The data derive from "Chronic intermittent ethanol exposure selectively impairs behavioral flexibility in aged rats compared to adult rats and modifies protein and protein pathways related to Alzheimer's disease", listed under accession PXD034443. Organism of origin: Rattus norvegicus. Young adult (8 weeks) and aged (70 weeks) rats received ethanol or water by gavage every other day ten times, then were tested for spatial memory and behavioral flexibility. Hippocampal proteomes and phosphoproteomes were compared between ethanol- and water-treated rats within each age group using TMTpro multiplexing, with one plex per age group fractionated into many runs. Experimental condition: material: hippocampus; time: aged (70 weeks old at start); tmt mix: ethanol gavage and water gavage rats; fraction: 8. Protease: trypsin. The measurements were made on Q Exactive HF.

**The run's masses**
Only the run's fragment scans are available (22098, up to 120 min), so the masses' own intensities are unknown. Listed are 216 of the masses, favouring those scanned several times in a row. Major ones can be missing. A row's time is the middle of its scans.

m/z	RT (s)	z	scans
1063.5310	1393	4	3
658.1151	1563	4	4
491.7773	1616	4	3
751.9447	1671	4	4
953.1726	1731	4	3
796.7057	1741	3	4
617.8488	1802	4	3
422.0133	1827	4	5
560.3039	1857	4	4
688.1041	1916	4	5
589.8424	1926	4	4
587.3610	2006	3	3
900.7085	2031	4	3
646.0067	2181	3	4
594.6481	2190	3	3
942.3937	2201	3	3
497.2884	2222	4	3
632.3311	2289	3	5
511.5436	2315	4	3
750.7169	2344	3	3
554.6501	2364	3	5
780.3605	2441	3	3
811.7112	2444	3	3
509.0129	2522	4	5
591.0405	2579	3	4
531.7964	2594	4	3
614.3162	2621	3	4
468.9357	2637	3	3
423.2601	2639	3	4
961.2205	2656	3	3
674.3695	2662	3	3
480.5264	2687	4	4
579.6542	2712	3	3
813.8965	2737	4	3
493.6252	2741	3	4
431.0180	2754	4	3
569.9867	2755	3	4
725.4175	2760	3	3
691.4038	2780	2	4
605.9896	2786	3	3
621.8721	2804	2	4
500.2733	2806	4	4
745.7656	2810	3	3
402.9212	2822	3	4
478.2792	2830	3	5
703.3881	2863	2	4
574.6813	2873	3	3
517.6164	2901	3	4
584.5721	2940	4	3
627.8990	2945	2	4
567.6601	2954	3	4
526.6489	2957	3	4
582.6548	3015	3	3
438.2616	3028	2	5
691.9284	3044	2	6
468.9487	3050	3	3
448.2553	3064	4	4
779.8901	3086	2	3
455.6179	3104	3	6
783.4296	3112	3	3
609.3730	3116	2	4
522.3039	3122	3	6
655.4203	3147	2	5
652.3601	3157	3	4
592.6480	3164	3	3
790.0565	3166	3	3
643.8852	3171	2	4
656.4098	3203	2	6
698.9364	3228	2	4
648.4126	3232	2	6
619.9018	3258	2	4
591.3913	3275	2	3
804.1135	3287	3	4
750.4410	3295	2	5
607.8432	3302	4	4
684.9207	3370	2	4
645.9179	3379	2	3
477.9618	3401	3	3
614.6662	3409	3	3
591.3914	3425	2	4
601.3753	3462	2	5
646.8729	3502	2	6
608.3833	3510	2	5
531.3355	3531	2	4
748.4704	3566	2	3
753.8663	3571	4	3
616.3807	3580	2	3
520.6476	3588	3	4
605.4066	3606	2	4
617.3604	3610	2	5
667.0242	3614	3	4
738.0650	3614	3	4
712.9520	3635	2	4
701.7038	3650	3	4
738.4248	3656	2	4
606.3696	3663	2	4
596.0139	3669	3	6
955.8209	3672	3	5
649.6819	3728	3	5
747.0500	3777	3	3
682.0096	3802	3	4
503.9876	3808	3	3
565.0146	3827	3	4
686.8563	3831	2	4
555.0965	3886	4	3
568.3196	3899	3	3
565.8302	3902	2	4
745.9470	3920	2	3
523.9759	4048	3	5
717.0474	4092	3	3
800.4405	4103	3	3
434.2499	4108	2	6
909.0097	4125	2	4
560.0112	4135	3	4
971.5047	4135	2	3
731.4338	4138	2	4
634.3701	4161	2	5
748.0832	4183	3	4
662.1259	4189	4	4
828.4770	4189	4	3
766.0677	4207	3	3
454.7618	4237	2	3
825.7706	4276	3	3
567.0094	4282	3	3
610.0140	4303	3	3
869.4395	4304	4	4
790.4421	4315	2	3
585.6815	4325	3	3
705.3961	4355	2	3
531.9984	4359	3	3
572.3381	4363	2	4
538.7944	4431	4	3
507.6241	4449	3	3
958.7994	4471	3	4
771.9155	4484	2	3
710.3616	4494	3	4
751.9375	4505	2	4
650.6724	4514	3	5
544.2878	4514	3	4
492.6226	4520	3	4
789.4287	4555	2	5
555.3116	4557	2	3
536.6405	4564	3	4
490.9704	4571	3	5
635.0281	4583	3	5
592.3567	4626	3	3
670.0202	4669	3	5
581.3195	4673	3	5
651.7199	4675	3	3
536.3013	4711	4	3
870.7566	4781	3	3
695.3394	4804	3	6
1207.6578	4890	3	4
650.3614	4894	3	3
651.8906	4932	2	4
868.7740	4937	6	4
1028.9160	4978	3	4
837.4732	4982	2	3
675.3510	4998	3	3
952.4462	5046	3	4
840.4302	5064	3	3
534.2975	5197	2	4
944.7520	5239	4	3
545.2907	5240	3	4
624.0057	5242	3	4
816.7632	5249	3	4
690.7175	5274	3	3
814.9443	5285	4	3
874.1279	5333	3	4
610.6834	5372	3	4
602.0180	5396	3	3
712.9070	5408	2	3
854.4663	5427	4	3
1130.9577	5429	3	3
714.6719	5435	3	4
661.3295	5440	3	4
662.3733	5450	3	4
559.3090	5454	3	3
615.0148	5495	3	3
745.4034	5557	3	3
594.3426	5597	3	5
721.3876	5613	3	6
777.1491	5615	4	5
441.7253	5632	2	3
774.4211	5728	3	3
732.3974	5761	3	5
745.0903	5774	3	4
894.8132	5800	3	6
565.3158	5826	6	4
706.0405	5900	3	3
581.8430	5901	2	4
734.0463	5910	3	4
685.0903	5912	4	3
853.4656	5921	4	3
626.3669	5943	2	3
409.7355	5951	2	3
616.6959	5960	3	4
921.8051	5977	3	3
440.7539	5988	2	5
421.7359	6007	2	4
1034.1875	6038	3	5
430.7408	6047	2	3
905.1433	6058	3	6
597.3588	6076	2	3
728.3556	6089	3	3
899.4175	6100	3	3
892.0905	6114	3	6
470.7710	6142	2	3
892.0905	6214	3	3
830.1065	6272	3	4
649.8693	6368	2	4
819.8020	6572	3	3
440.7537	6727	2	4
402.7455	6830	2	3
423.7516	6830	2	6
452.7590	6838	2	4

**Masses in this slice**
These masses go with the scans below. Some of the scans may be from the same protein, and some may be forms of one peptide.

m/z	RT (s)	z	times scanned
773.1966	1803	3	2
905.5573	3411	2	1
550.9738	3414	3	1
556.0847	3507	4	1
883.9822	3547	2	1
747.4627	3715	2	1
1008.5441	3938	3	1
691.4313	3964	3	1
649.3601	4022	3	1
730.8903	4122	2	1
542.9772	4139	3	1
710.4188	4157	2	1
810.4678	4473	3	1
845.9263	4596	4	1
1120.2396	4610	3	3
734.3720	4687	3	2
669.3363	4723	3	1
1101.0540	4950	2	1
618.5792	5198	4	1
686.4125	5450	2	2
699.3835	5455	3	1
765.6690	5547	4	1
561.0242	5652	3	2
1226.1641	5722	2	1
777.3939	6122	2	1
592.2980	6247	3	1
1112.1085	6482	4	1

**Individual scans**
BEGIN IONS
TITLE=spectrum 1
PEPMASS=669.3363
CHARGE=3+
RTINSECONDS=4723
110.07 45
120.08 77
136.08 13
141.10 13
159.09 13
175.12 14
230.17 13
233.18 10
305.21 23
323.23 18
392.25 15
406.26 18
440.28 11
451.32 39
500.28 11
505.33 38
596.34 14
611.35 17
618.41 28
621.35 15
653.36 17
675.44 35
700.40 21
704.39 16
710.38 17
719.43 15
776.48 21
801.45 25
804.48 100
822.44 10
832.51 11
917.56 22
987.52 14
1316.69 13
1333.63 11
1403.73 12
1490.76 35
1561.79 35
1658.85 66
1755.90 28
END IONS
Candidates:
1. [TMTpro]-SFGGGT[Dehydrated]GSGFTSLLM[Oxidation]ER, speculative, 10%
2. [TMTpro]-SFGGGTGSGFT[Dehydrated]SLLM[Oxidation]ER, speculative, 10%
3. [TMTpro]-SFGGGTGS[Dehydrated]GFTSLLM[Oxidation]ER, speculative, 5%
4. [TMTpro]-SFGGGTGSGFTS[Dehydrated]LLM[Oxidation]ER, speculative, 5%
The site of the modification is ambiguous.
Source protein: Tubulin alpha-1A chain (Tuba1a, P68370) (or a close relative), if the peptide is right
Peak identities for the first candidate:
y1 175.12
b1 392.25
b3 596.34
b4 653.36
b5 710.38
y4-CH4SO 500.28
y6-CH4SO 700.40
y7-CH4SO 801.45
imm(F) 120.08
tag ion 305.21

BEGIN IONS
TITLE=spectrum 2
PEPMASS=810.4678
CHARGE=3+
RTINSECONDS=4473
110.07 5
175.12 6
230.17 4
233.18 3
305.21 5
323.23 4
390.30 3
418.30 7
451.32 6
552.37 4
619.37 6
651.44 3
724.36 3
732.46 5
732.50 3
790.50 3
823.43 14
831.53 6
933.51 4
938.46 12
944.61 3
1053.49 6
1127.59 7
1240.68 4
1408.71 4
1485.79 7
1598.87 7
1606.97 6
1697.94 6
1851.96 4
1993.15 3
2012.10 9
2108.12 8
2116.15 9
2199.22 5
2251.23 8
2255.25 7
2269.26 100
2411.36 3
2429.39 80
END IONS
Candidates:
1. [TMTpro]-ISNIVIK[TMTpro]DDVASEVYR, firm, 99%
Source protein: GPI-anchor transamidase component PIGS (Pigs, Q5XI31)
Peak identities:
y1 175.12
y6 724.36
y7 823.43
y8 938.46
y9 1053.49
y10 1485.79
y11 1598.87
y12 1697.94
y15 2012.10
b1 418.30
b3 619.37
b4 732.46
b5 831.53
b6 944.61
b9 1606.97
b13 1993.15
a1 390.30
precursor 2429.39
tag ion 305.21

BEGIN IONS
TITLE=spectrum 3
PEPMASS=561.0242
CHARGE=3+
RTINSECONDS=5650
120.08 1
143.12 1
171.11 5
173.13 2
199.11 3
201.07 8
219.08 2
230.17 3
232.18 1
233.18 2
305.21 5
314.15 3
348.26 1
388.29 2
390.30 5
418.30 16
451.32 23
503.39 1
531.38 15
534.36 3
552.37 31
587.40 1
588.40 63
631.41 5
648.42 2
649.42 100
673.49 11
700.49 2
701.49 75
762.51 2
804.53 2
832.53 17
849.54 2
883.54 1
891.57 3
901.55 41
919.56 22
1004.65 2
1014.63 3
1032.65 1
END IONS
Candidates:
1. [TMTpro]-LLGLMSLPTK[TMTpro], firm, 99%
Source protein: Rabenosyn, RAB effector (Rbsn, D3ZL11)
Peak identities:
y1 451.32
y2 552.37
y3 649.42
y4 762.51
y5 849.54
b1 418.30
b2 531.38
b3 588.40
b4 701.49
b5 832.53
b6 919.56
b7 1032.65
y2-H2O 534.36
y3-H2O 631.41
b6-H2O 901.55
b7-H2O 1014.63
a1 390.30
a2 503.39
a4 673.49
a5 804.53
a6 891.57
a7 1004.65
internal LG-CO 143.12
internal LG 171.11
internal PT 199.11
internal MS-H2O 201.07
internal MS 219.08
tag ion 305.21

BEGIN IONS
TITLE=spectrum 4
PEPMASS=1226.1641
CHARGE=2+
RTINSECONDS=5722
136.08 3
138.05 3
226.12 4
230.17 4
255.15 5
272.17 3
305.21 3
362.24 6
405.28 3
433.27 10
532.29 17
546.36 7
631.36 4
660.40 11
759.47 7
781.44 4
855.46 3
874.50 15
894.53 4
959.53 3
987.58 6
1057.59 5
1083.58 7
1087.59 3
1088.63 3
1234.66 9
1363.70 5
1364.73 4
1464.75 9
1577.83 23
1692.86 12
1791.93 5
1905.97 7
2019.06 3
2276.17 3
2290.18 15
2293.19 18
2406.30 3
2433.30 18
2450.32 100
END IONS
Candidates:
1. [TMTpro]-GALNVDLTEFQTNLVPYPR, firm, 99%
Source protein: Tubulin alpha-1A chain (Tuba1a, P68370) (or a close relative)
Peak identities:
y2 272.17
y4 532.29
y5 631.36
y8 959.53
y9 1087.59
y10 1234.66
y11 1363.70
y12 1464.75
y13 1577.83
y14 1692.86
y15 1791.93
y16 1905.97
y17 2019.06
b1 362.24
b2 433.27
b3 546.36
b4 660.40
b5 759.47
b6 874.50
b7 987.58
b8 1088.63
b10 1364.73
y2-NH3 255.15
a2 405.28
imm(Y) 136.08
tag ion 305.21

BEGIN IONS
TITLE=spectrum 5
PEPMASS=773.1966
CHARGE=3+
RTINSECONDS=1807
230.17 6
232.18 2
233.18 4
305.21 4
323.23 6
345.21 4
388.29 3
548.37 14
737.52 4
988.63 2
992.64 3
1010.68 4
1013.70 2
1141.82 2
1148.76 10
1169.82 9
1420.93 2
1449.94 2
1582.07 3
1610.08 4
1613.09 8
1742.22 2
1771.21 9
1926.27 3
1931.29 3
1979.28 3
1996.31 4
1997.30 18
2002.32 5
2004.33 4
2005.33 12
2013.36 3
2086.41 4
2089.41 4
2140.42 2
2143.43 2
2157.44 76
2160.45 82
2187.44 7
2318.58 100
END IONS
Candidates: no reliable match

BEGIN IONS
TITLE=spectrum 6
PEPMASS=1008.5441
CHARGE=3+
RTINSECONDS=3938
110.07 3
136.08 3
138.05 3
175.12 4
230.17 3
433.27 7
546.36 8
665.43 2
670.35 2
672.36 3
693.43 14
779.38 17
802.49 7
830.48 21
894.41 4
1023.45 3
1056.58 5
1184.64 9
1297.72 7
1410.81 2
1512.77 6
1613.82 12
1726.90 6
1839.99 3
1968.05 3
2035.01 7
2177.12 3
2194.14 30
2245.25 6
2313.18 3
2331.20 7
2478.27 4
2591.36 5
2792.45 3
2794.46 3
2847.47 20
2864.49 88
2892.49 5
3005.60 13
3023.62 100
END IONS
Candidates:
1. [TMTpro]-QLFHPEQLITGK[TMTpro]EDAANNYAR, firm, 99%
Source protein: Tubulin alpha-1A chain (Tuba1a, P68370) (or a close relative)
Peak identities:
y1 175.12
y7 779.38
y8 894.41
y9 1023.45
y11 1512.77
y12 1613.82
y13 1726.90
y14 1839.99
y15 1968.05
y17 2194.14
y18 2331.20
y19 2478.27
y20 2591.36
b1 433.27
b2 546.36
b3 693.43
b4 830.48
b6 1056.58
b7 1184.64
b8 1297.72
b9 1410.81
b14 2245.25
y17-NH3 2177.12
y18-H2O 2313.18
a3 665.43
a4 802.49
precursor 3023.62
imm(H) 110.07
imm(Y) 136.08

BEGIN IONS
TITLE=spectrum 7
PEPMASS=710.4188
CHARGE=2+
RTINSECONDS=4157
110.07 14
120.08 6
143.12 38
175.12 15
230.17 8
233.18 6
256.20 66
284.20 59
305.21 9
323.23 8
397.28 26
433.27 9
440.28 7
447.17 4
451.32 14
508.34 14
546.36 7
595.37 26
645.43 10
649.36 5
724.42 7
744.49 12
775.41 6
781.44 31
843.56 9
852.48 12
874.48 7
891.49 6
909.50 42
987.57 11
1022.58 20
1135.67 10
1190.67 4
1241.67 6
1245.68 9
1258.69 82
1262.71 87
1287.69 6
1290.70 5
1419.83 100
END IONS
Candidates:
1. [TMTpro]-QLVVVLC[Carbamidomethyl]ER, good, 90%
Source protein: Nucleoporin 160 (Nup160, D3ZBL6)
Peak identities:
y1 175.12
y6 775.41
y7 874.48
y8 987.57
b1 433.27
b2 546.36
b3 645.43
b4 744.49
b5 843.56
y3-NH3 447.17
precursor 1419.83
tag ion 305.21

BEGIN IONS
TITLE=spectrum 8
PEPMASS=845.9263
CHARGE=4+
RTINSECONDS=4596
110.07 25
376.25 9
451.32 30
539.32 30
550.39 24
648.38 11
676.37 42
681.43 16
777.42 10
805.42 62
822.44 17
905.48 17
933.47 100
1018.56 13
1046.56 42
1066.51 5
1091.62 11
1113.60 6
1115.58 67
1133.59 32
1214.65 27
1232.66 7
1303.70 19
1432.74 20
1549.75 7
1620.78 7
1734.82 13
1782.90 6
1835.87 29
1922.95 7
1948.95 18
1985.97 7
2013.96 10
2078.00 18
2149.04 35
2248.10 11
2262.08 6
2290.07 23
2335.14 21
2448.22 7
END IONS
Candidates:
1. [TMTpro]-AYHEQLSVAEITNAC[Carbamidomethyl]FEPANQMVK[TMTpro] plus a sodium ion in place of a proton (+21.982 Da), site not determined, good, 90%
Source protein: Tubulin alpha-1A chain (Tuba1a, P68370) (or a close relative)
Peak identities:
y1 451.32
y2 550.39
y3 681.43
y7 1091.62
y10 1549.75
y11 1620.78
y12 1734.82
y13 1835.87
y14 1948.95
y15 2078.00
y16 2149.04
y17 2248.10
y18 2335.14
y19 2448.22
b1 376.25
b2 539.32
b3 676.37
b4 805.42
b5 933.47
b6 1046.56
b7 1133.59
b8 1232.66
b9 1303.70
b10 1432.74
b17 2290.07
y16-NH3²⁺ 1066.51
b7-H2O 1115.58
b8-H2O 1214.65
a3 648.38
a4 777.42
a5 905.48
a6 1018.56
a17 2262.08
imm(H) 110.07

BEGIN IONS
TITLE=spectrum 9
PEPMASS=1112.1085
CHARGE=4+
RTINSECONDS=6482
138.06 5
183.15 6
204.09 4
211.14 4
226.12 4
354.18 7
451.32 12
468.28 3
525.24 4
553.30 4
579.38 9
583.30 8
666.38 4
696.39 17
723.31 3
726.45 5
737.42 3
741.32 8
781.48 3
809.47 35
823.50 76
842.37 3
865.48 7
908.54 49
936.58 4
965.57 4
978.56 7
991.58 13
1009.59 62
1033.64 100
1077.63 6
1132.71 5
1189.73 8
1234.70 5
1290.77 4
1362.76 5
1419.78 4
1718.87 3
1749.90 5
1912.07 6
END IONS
Candidates:
1. [TMTpro]-YDLLVTPQQGNSEPIVQDLAQLVEEATGVPLPFQK[TMTpro], firm, 99%
Source protein: BAG family molecular chaperone regulator 1 (Bag1, B0K019)
Peak identities:
y1 451.32
y2 579.38
y3 726.45
y4 823.50
y5 936.58
y6 1033.64
y7 1132.71
y8 1189.73
y9 1290.77
b1 468.28
b2 583.30
b3 696.39
b4 809.47
b5 908.54
b6 1009.59
b8 1234.70
b9 1362.76
b10 1419.78
b13 1749.90
y11-NH3²⁺ 737.42
b6-H2O 991.58
a4 781.48
internal PI-CO 183.15
internal PI 211.14
internal PQ 226.12
internal PQQ 354.18
internal PQQGN 525.24
internal PIVQD 553.30
internal PIVQDL 666.38

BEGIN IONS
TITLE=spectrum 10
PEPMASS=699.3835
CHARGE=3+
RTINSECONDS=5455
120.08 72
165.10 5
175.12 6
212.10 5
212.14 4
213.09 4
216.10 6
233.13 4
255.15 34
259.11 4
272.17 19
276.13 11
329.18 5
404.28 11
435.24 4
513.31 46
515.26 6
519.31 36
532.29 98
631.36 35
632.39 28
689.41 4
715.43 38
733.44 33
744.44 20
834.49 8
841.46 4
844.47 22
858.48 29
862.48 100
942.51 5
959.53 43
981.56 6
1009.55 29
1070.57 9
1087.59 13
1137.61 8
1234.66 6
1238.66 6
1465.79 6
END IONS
Against scan 4, the neutral mass is about 355.18 Da lighter. Recurring here: scan 4's y2, y4, y5, y8, y9 and y10. Shifted by that mass: scan 4's b5 to 404.28 (b1 here), b6 to 519.31 (b2 here), b7 to 632.39 (b3 here), b8 to 733.44 (b4 here), b10 to 1009.55 (b6 here).
Candidates:
1. [TMTpro]-VDLTEFQTNLVPYPR, firm, 99%
Source protein: Tubulin alpha-1A chain (Tuba1a, P68370) (or a close relative)
Peak identities:
y1 175.12
y2 272.17
y3 435.24
y4 532.29
y5 631.36
y6 744.44
y7 858.48
y8 959.53
y9 1087.59
y10 1234.66
b1 404.28
b2 519.31
b3 632.39
b4 733.44
b5 862.48
b6 1009.55
b7 1137.61
b8 1238.66
b10 1465.79
y2-NH3 255.15
y4-NH3 515.26
y7-NH3 841.46
y8-NH3 942.51
y9-NH3 1070.57
b4-H2O 715.43
b5-H2O 844.47
a5 834.49
a6 981.56
internal TN 216.10
internal FQ 276.13
internal TNL 329.18
imm(F) 120.08

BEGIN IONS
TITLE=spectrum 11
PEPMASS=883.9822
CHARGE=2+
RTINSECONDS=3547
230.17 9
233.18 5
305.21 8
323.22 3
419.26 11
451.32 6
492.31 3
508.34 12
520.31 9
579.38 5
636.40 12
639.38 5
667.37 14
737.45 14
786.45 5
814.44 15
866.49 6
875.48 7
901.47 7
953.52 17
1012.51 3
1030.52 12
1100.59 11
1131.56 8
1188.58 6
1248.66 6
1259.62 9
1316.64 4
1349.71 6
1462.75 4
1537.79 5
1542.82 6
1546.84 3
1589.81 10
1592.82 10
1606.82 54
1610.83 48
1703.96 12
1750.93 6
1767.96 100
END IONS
Candidates:
1. [TMTpro]-NTFFSETGAGK[TMTpro], firm, 99%
Source protein: Tubulin alpha-1A chain (Tuba1a, P68370) (or a close relative)
Peak identities:
y1 451.32
y2 508.34
y3 579.38
y4 636.40
y5 737.45
y6 866.49
y7 953.52
y8 1100.59
b1 419.26
b2 520.31
b3 667.37
b4 814.44
b5 901.47
b6 1030.52
b7 1131.56
b8 1188.58
b9 1259.62
b10 1316.64
b6-H2O 1012.51
a2 492.31
a3 639.38
a4 786.45
tag ion 305.21

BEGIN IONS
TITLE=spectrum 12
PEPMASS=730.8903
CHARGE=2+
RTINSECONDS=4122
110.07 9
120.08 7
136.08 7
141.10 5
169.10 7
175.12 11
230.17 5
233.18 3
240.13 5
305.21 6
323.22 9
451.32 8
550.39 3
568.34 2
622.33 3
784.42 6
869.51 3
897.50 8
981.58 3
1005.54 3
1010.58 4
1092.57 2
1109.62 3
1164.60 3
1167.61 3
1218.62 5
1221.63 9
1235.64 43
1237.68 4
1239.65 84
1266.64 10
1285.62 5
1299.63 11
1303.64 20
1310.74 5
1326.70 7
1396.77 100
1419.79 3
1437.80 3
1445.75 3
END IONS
Candidates:
1. [TMTpro]-SGFTSLLM[Oxidation]ER, fair, 70%
Source protein: Tubulin alpha-1A chain (Tuba1a, P68370) (or a close relative), if the peptide is right
Peak identities:
y1 175.12
b5 784.42
b6 897.50
b7 1010.58
y9-CH4SO 1005.54
a3 568.34
a6 869.51
imm(F) 120.08
tag ion 305.21

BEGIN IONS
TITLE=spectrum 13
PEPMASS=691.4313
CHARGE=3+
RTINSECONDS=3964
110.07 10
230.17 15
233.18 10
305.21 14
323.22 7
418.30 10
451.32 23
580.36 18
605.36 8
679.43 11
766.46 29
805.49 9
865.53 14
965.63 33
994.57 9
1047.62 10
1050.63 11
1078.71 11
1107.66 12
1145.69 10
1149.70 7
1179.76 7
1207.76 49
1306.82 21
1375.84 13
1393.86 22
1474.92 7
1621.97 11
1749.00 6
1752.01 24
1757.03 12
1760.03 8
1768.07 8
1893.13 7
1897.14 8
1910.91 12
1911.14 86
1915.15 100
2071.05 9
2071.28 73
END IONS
Candidates:
1. [TMTpro]-LK[TMTpro]DLEVSVEK[TMTpro], firm, 99%
Source protein: BAG family molecular chaperone regulator 1 (Bag1, B0K019)
Peak identities:
y1 451.32
y2 580.36
y3 679.43
y4 766.46
y5 865.53
y6 994.57
y7 1107.66
b1 418.30
b3 965.63
b4 1078.71
b5 1207.76
b6 1306.82
b7 1393.86
b9 1621.97
b7-H2O 1375.84
b8-H2O 1474.92
a5 1179.76
tag ion 305.21

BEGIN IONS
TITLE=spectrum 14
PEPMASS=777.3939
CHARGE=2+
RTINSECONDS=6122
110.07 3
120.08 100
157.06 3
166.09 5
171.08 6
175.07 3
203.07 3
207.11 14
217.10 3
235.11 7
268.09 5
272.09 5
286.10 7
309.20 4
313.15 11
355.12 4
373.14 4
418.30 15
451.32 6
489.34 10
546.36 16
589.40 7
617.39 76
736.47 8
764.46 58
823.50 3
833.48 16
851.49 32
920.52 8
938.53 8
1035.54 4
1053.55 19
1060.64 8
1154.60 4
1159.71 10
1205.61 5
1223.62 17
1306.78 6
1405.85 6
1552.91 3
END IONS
Candidates:
1. [TMTpro]-LAGAFSSDTSFF, firm, 99%
Source protein: Rab3 GTPase-activating protein catalytic subunit (Fragments) (Rab3gap1, P69735)
Peak identities:
y1 166.09
y2 313.15
b1 418.30
b2 489.34
b3 546.36
b4 617.39
b5 764.46
b6 851.49
b7 938.53
b8 1053.55
b9 1154.60
b6-H2O 833.48
b7-H2O 920.52
b8-H2O 1035.54
b10-H2O 1223.62
a4 589.40
a5 736.47
a6 823.50
internal SS-H2O 157.06
internal SS 175.07
internal SD 203.07
internal FS-CO 207.11
internal FS-H2O 217.10
internal FS 235.11
imm(F) 120.08

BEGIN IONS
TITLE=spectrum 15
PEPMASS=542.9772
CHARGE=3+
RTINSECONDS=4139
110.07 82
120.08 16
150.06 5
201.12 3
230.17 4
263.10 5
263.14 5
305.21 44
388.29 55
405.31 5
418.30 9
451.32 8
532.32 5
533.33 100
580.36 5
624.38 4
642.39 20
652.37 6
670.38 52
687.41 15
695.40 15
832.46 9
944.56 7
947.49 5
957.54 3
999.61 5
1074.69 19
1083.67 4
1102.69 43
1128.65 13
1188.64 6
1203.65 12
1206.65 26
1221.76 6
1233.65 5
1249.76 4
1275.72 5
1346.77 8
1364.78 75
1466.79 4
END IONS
Candidates:
1. [TMTpro]-LDHK[TMTpro]FDLM, firm, 99%
Source protein: Tubulin alpha-1A chain (Tuba1a, P68370) (or a close relative)
Peak identities:
y1 150.06
y2 263.14
y5 957.54
b1 418.30
b2 533.33
b3 670.38
b4 1102.69
b5 1249.76
b6 1364.78
b3-H2O 652.37
b6-H2O 1346.77
a3 642.39
a4 1074.69
a5 1221.76
internal FD 263.10
internal K[TMTpro]FD 695.40
internal DHK[TMTpro]F 832.46
imm(H) 110.07
imm(F) 120.08
tag ion 305.21

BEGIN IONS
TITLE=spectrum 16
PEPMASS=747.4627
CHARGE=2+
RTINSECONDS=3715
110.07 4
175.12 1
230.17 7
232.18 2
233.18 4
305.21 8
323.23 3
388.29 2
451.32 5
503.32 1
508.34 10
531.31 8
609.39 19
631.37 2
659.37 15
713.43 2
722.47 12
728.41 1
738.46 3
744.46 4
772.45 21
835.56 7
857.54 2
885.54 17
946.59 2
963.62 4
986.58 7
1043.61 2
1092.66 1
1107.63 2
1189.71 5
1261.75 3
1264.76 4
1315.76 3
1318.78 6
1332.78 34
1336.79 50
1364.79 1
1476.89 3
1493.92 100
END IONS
Candidates:
1. [TMTpro]-PEQLITGK[TMTpro], firm, 99%
Source protein: Tubulin alpha-1A chain (Tuba1a, P68370) (or a close relative)
Peak identities:
y1 451.32
y2 508.34
y3 609.39
y4 722.47
y5 835.56
y6 963.62
y7 1092.66
b2 531.31
b3 659.37
b4 772.45
b5 885.54
b6 986.58
b7 1043.61
y6-NH3 946.59
a2 503.32
a3 631.37
a4 744.46
a5 857.54
precursor-H2O²⁺ 738.46
precursor 1493.92
tag ion 305.21

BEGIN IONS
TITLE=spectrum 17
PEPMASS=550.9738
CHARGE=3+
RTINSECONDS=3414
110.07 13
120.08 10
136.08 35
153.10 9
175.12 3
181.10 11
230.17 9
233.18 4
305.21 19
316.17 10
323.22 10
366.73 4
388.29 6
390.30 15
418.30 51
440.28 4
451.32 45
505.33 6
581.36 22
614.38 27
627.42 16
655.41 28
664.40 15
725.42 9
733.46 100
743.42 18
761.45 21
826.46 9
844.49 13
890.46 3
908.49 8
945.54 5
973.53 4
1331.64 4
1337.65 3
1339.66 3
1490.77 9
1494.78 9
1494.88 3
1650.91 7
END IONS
Candidates:
1. [TMTpro]-IYT[Dehydrated]PM[Oxidation]EYK[TMTpro], good, 90%
Source protein: Isocitrate dehydrogenase [NAD] subunit beta, mitochondrial (Idh3B, Q68FX0)
Peak identities:
y1 451.32
y2 614.38
y3 743.42
y4 890.46
b1 418.30
b2 581.36
b3 664.40
b4 761.45
b5 908.49
y3-H2O 725.42
y4-CH4SO 826.46
b5-CH4SO 844.49
b6-CH4SO 973.53
a1 390.30
a4 733.46
precursor 1650.91
internal T[Dehydrated]P-CO 153.10
internal T[Dehydrated]P 181.10
imm(Y) 136.08
tag ion 305.21

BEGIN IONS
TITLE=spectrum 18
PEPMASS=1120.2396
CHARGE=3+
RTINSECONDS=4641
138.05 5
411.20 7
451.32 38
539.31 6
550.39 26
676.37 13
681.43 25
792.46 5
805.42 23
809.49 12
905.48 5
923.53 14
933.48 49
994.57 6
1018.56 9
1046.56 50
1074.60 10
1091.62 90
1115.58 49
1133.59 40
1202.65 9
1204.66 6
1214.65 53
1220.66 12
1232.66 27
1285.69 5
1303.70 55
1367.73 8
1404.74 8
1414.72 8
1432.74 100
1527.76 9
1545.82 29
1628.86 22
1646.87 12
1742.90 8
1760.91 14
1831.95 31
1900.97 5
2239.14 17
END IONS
Against scan 8, this peptide measures about 21.98 Da lighter. The peaks in common include that scan's b7, b8, b9, b10, y1, y2, y3 and y7. Moved by the same mass: scan 8's y10 to 1527.76.
Candidates:
1. [TMTpro]-AYHEQLSVAEITNAC[Carbamidomethyl]FEPANQMVK[TMTpro], firm, 99%
Source protein: Tubulin alpha-1A chain (Tuba1a, P68370) (or a close relative)
Peak identities:
y1 451.32
y2 550.39
y3 681.43
y4 809.49
y5 923.53
y6 994.57
y7 1091.62
y8 1220.66
y9 1367.73
y10 1527.76
b2 539.31
b3 676.37
b4 805.42
b5 933.48
b6 1046.56
b7 1133.59
b8 1232.66
b9 1303.70
b10 1432.74
b11 1545.82
b12 1646.87
b13 1760.91
b14 1831.95
y4-NH3 792.46
y7-NH3 1074.60
y8-H2O 1202.65
b7-H2O 1115.58
b8-H2O 1214.65
b9-H2O 1285.69
b10-H2O 1414.72
b12-H2O 1628.86
b13-H2O 1742.90
a5 905.48
a6 1018.56
a8 1204.66
a10 1404.74
internal PANQ 411.20

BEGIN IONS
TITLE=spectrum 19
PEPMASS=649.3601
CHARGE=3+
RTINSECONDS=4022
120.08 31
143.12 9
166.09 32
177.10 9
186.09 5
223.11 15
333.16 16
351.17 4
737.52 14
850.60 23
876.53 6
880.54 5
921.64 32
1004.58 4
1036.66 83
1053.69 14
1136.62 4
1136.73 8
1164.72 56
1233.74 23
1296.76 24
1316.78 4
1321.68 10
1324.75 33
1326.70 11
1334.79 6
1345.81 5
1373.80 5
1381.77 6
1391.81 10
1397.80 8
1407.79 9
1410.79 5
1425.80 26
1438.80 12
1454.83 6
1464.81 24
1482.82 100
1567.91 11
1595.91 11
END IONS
Candidates:
1. [TMTpro]-K[TMTpro]LADQC[Carbamidomethyl]TGLQGF, firm, 99%
Source protein: Tubulin alpha-1A chain (Tuba1a, P68370) (or a close relative)
Peak identities:
y1 166.09
y2 223.11
y3 351.17
b1 737.52
b2 850.60
b3 921.64
b4 1036.66
b5 1164.72
b6 1324.75
b7 1425.80
b8 1482.82
b9 1595.91
y3-H2O 333.16
b7-H2O 1407.79
b8-H2O 1464.81
a5 1136.73
a6 1296.76
a7 1397.80
a8 1454.83
a9 1567.91
internal QG 186.09
imm(F) 120.08

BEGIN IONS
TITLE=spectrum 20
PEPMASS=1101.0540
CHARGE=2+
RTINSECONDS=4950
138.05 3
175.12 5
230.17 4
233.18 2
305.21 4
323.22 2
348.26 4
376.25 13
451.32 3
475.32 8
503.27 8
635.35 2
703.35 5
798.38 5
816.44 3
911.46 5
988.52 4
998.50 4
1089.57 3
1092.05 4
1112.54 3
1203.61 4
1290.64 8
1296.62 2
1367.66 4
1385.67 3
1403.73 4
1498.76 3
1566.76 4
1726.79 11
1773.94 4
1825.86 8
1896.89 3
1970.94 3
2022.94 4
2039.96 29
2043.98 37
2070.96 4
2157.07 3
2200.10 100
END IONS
Candidates:
1. [TMTpro]-AVC[Carbamidomethyl]M[Dioxidation]LSNTTAIAEAWAR, good, 90%
Source protein: Tubulin alpha-1A chain (Tuba1a, P68370) (or a close relative)
Peak identities:
y1 175.12
y4 503.27
y6 703.35
y7 816.44
y9 988.52
y10 1089.57
y11 1203.61
y12 1290.64
y13 1403.73
y14 1566.76
y15 1726.79
y16 1825.86
b1 376.25
b2 475.32
b3 635.35
b4 798.38
b5 911.46
b6 998.50
b7 1112.54
b10 1385.67
b11 1498.76
b9-H2O 1296.62
b10-H2O 1367.66
a1 348.26
precursor-H2O²⁺ 1092.05
tag ion 305.21

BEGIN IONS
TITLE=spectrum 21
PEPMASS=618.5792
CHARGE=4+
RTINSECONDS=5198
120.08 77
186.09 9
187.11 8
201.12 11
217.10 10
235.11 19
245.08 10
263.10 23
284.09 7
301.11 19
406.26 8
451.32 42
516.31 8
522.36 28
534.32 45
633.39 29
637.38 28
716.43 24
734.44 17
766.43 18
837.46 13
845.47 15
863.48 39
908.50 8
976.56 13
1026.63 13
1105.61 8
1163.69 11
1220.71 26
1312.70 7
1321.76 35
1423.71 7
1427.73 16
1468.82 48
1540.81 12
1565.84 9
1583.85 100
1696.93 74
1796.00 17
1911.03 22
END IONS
Candidates:
1. [TMTpro]-TQVTELEDELTAAEDAK[TMTpro], firm, 99%
Source protein: Myosin heavy chain 14 (Myh14, A0A8I6A9A3)
Peak identities:
y1 451.32
y2 522.36
y3 637.38
y4 766.43
y5 837.46
y6 908.50
b1 406.26
b2 534.32
b3 633.39
b4 734.44
b5 863.48
b6 976.56
b7 1105.61
b2-H2O 516.31
b4-H2O 716.43
b5-H2O 845.47

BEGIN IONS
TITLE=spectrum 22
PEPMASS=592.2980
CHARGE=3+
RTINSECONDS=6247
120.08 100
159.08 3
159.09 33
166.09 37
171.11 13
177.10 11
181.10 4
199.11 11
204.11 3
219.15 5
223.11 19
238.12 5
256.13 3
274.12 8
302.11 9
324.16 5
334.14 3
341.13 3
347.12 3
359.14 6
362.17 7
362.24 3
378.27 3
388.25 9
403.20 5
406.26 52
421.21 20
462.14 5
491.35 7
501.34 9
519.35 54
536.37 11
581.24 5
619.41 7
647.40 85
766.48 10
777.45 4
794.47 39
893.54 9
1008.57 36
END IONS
Candidates:
1. [TMTpro]-TIQFVDWC[Carbamidomethyl]PTGF, firm, 99%
Source protein: Tubulin alpha-1A chain (Tuba1a, P68370) (or a close relative)
Peak identities:
y1 166.09
y2 223.11
y3 324.16
y4 421.21
y5 581.24
b1 406.26
b2 519.35
b3 647.40
b4 794.47
b5 893.54
b6 1008.57
y4-H2O 403.20
b2-H2O 501.34
b4-NH3 777.45
a1 378.27
a2 491.35
a3 619.41
a4 766.48
internal TG 159.08
internal PT-CO 171.11
internal PT-H2O 181.10
internal PT 199.11
internal PTG-H2O 238.12
internal PTG 256.13
internal DW-CO 274.12
internal DW 302.11
internal C[Carbamidomethyl]PT-H2O 341.13
internal WC[Carbamidomethyl] 347.12
internal C[Carbamidomethyl]PT 359.14
internal FVD 362.17
internal DWC[Carbamidomethyl] 462.14
imm(F) 120.08
imm(W) 159.09

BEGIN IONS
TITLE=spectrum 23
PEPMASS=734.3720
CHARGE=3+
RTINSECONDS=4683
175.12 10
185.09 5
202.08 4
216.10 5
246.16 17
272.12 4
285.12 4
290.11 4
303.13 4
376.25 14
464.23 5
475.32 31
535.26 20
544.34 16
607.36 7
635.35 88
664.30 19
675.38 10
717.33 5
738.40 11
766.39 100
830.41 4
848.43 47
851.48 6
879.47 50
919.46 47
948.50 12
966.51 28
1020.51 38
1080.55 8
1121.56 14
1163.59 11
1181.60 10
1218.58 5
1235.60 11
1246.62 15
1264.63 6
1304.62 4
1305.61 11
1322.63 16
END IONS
The same neutral mass as scan 20, in a different charge state, but 4 min earlier. A modification may sit on another residue here, which would move the fragments between the two sites. Shared peaks include that scan's b1, b2, b3 and y1.
Candidates:
1. [TMTpro]-AVC[Carbamidomethyl]MLSNTTAIAEAW[Dioxidation]AR, good, 90%
Source protein: Tubulin alpha-1A chain (Tuba1a, P68370) (or a close relative)
Peak identities:
y1 175.12
y2 246.16
y3 464.23
y4 535.26
y5 664.30
y7 848.43
y8 919.46
y9 1020.51
y10 1121.56
y11 1235.60
y12 1322.63
b1 376.25
b2 475.32
b3 635.35
b4 766.39
b5 879.47
b6 966.51
b7 1080.55
b8 1181.60
y6-H2O 717.33
y7-H2O 830.41
y11-NH3 1218.58
y12-H2O 1304.62
y12-NH3 1305.61
b6-H2O 948.50
b8-H2O 1163.59
b9-H2O 1264.63
a3 607.36
a4 738.40
a5 851.48
internal SN 202.08
internal NT 216.10
internal AEA 272.12
internal SNT-H2O 285.12
internal AW[Dioxidation] 290.11
internal SNT 303.13

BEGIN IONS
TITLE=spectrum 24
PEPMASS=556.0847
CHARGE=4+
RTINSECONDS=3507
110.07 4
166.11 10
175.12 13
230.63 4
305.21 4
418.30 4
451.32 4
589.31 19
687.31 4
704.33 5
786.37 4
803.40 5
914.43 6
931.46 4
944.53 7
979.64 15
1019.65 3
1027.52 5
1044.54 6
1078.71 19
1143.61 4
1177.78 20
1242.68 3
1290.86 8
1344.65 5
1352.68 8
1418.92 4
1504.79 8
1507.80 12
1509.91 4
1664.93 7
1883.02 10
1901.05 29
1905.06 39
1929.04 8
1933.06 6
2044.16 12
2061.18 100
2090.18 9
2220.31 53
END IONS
Candidates:
1. [TMTpro]-LK[TMTpro]EVVLQVDEERR, firm, 99%
Source protein: Myosin heavy chain 14 (Myh14, A0A8I6A9A3)
Peak identities:
y1 175.12
y2²⁺ 166.11
y3²⁺ 230.63
y4 589.31
y5 704.33
y6 803.40
y7 931.46
y8 1044.54
y9 1143.61
y10 1242.68
b1 418.30
b3 979.64
b4 1078.71
b5 1177.78
b6 1290.86
b7 1418.92
y5-NH3 687.31
y6-NH3 786.37
y7-NH3 914.43
y8-NH3 1027.52
tag ion 305.21

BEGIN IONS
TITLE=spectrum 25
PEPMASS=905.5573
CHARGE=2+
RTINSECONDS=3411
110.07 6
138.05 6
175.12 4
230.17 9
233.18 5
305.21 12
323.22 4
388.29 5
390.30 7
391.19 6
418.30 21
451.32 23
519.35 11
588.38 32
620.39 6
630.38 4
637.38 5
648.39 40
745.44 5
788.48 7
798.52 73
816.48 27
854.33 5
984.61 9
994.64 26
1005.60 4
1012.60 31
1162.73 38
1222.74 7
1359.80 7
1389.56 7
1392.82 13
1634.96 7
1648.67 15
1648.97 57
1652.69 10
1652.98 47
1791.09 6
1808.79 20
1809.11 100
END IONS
Candidates:
1. [TMTpro]-LTEPAPVPIHK[TMTpro], firm, 99%
Source protein: Rab3 GTPase-activating protein catalytic subunit (Fragments) (Rab3gap1, P69735)
Peak identities:
y1 451.32
y2 588.38
y4 798.52
y6 994.64
y8 1162.73
y10 1392.82
b1 418.30
b2 519.35
b3 648.39
b4 745.44
b5 816.48
b7 1012.60
b9 1222.74
b10 1359.80
y9-H2O²⁺ 637.38
b3-H2O 630.38
a1 390.30
a3 620.39
a5 788.48
a7 984.61
imm(H) 110.07
tag ion 305.21

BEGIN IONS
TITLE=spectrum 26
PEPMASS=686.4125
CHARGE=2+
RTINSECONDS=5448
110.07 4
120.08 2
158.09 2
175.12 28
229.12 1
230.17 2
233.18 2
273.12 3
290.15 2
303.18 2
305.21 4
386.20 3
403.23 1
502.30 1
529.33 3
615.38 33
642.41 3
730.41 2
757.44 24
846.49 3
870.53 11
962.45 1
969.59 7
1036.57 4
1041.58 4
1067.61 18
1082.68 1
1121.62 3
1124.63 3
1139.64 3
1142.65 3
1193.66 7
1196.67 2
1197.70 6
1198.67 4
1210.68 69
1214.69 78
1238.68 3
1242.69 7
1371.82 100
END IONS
Candidates:
1. [TMTpro]-E[Dehydrated]IIDLVLDR, good, 85%
Source protein: Tubulin alpha-1A chain (Tuba1a, P68370) (or a close relative)
Peak identities:
y1 175.12
y2 290.15
y3 403.23
y4 502.30
y5 615.38
y6 730.41
b2 529.33
b3 642.41
b4 757.44
b5 870.53
b6 969.59
b7 1082.68
b8 1197.70
y1-NH3 158.09
y2-NH3 273.12
y3-NH3 386.20
precursor 1371.82
tag ion 305.21

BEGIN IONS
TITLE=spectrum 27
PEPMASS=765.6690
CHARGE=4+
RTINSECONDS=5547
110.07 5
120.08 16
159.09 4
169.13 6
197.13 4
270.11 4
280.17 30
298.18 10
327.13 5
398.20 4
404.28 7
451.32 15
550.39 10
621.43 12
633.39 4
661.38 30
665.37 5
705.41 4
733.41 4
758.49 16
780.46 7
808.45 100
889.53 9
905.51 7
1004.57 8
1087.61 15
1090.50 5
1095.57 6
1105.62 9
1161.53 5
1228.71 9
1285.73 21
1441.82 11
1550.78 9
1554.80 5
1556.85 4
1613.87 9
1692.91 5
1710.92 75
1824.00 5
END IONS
Candidates:
1. [TMTpro]-VEGAFPVTMLPGDGVGPELMHAVK[TMTpro], firm, 99%
Source protein: Isocitrate dehydrogenase [NAD] subunit beta, mitochondrial (Idh3B, Q68FX0)
Peak identities:
y1 451.32
y2 550.39
y3 621.43
y4 758.49
y5 889.53
y8 1228.71
y9 1285.73
y11 1441.82
y12 1556.85
y13 1613.87
y14 1710.92
y15 1824.00
b1 404.28
b4 661.38
b5 808.45
b6 905.51
b7 1004.57
b8 1105.62
y14-H2O 1692.91
b8-H2O 1087.61
a4 633.39
a5 780.46
internal PV-CO 169.13
internal PV 197.13
internal PGD 270.11
internal PVT-H2O 280.17
internal PVT 298.18
internal PGDG 327.13
imm(H) 110.07
imm(F) 120.08

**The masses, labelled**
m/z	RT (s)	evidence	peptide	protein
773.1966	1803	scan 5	no label	-
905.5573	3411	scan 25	[TMTpro]-LTEPAPVPIHK[TMTpro]	Rab3gap1
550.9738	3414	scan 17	[TMTpro]-IYT[Dehydrated]PM[Oxidation]EYK[TMTpro]	Idh3B
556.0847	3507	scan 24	[TMTpro]-LK[TMTpro]EVVLQVDEERR	Myh14
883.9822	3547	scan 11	[TMTpro]-NTFFSETGAGK[TMTpro]	Tuba1a (or a close relative)
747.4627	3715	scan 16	[TMTpro]-PEQLITGK[TMTpro]	Tuba1a (or a close relative)
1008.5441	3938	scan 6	[TMTpro]-QLFHPEQLITGK[TMTpro]EDAANNYAR	Tuba1a (or a close relative)
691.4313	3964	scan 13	[TMTpro]-LK[TMTpro]DLEVSVEK[TMTpro]	Bag1
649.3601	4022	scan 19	[TMTpro]-K[TMTpro]LADQC[Carbamidomethyl]TGLQGF	Tuba1a (or a close relative)
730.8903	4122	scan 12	[TMTpro]-SGFTSLLM[Oxidation]ER (uncertain)	Tuba1a (or a close relative), if the peptide is right
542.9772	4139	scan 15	[TMTpro]-LDHK[TMTpro]FDLM	Tuba1a (or a close relative)
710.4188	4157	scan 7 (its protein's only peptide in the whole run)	[TMTpro]-QLVVVLC[Carbamidomethyl]ER	Nup160 (rests on one peptide)
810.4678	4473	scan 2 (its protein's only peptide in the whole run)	[TMTpro]-ISNIVIK[TMTpro]DDVASEVYR	Pigs (rests on one peptide)
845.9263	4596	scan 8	[TMTpro]-AYHEQLSVAEITNAC[Carbamidomethyl]FEPANQMVK[TMTpro] with a sodium ion in place of a proton (+21.982 Da); the site is not settled	Tuba1a (or a close relative)
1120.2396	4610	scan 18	[TMTpro]-AYHEQLSVAEITNAC[Carbamidomethyl]FEPANQMVK[TMTpro]	Tuba1a (or a close relative)
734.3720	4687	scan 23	[TMTpro]-AVC[Carbamidomethyl]MLSNTTAIAEAW[Dioxidation]AR	Tuba1a (or a close relative)
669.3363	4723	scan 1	[TMTpro]-SFGGGT[Dehydrated]GSGFTSLLM[Oxidation]ER (only a guess)	Tuba1a (or a close relative), if the peptide is right
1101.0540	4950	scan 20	[TMTpro]-AVC[Carbamidomethyl]M[Dioxidation]LSNTTAIAEAWAR	Tuba1a (or a close relative)
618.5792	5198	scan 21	[TMTpro]-TQVTELEDELTAAEDAK[TMTpro]	Myh14
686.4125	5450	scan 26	[TMTpro]-E[Dehydrated]IIDLVLDR	Tuba1a (or a close relative)
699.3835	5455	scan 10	[TMTpro]-VDLTEFQTNLVPYPR	Tuba1a (or a close relative)
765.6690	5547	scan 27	[TMTpro]-VEGAFPVTMLPGDGVGPELMHAVK[TMTpro]	Idh3B
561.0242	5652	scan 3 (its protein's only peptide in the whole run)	[TMTpro]-LLGLMSLPTK[TMTpro]	Rbsn (rests on one peptide)
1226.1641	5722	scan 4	[TMTpro]-GALNVDLTEFQTNLVPYPR	Tuba1a (or a close relative)
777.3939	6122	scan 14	[TMTpro]-LAGAFSSDTSFF	Rab3gap1
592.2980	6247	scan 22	[TMTpro]-TIQFVDWC[Carbamidomethyl]PTGF	Tuba1a (or a close relative)
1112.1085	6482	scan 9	[TMTpro]-YDLLVTPQQGNSEPIVQDLAQLVEEATGVPLPFQK[TMTpro]	Bag1

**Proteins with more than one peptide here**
- Scans 4, 6, 8, 10, 11, 15, 16, 18, 19, 20, 22, 23 and 26: 11 peptides of Tubulin alpha-1A chain (Tuba1a, P68370). These scans cover residues 50-60, 85-105, 113-121, 124-135, 246-264, 281-304, 340-351 and 374-398 of its 451 residues. Each could also come from a close relative. Scans 1 and 12 may belong here too.
- Scans 9 and 13: 2 peptides of BAG family molecular chaperone regulator 1 (Bag1, B0K019). These scans cover residues 168-202 and 246-255 of its 358 residues.
- Scans 14 and 25: 2 peptides of Rab3 GTPase-activating protein catalytic subunit (Fragments) (Rab3gap1, P69735). These scans cover residues 161-171 and 764-775 of its 775 residues.
- Scans 17 and 27: 2 peptides of Isocitrate dehydrogenase [NAD] subunit beta, mitochondrial (Idh3B, Q68FX0). These scans cover residues 45-68 and 115-122 of its 385 residues.
- Scans 21 and 24: 2 peptides of Myosin heavy chain 14 (Myh14, A0A8I6A9A3). These scans cover residues 1608-1624 and 1913-1925 of its 2041 residues.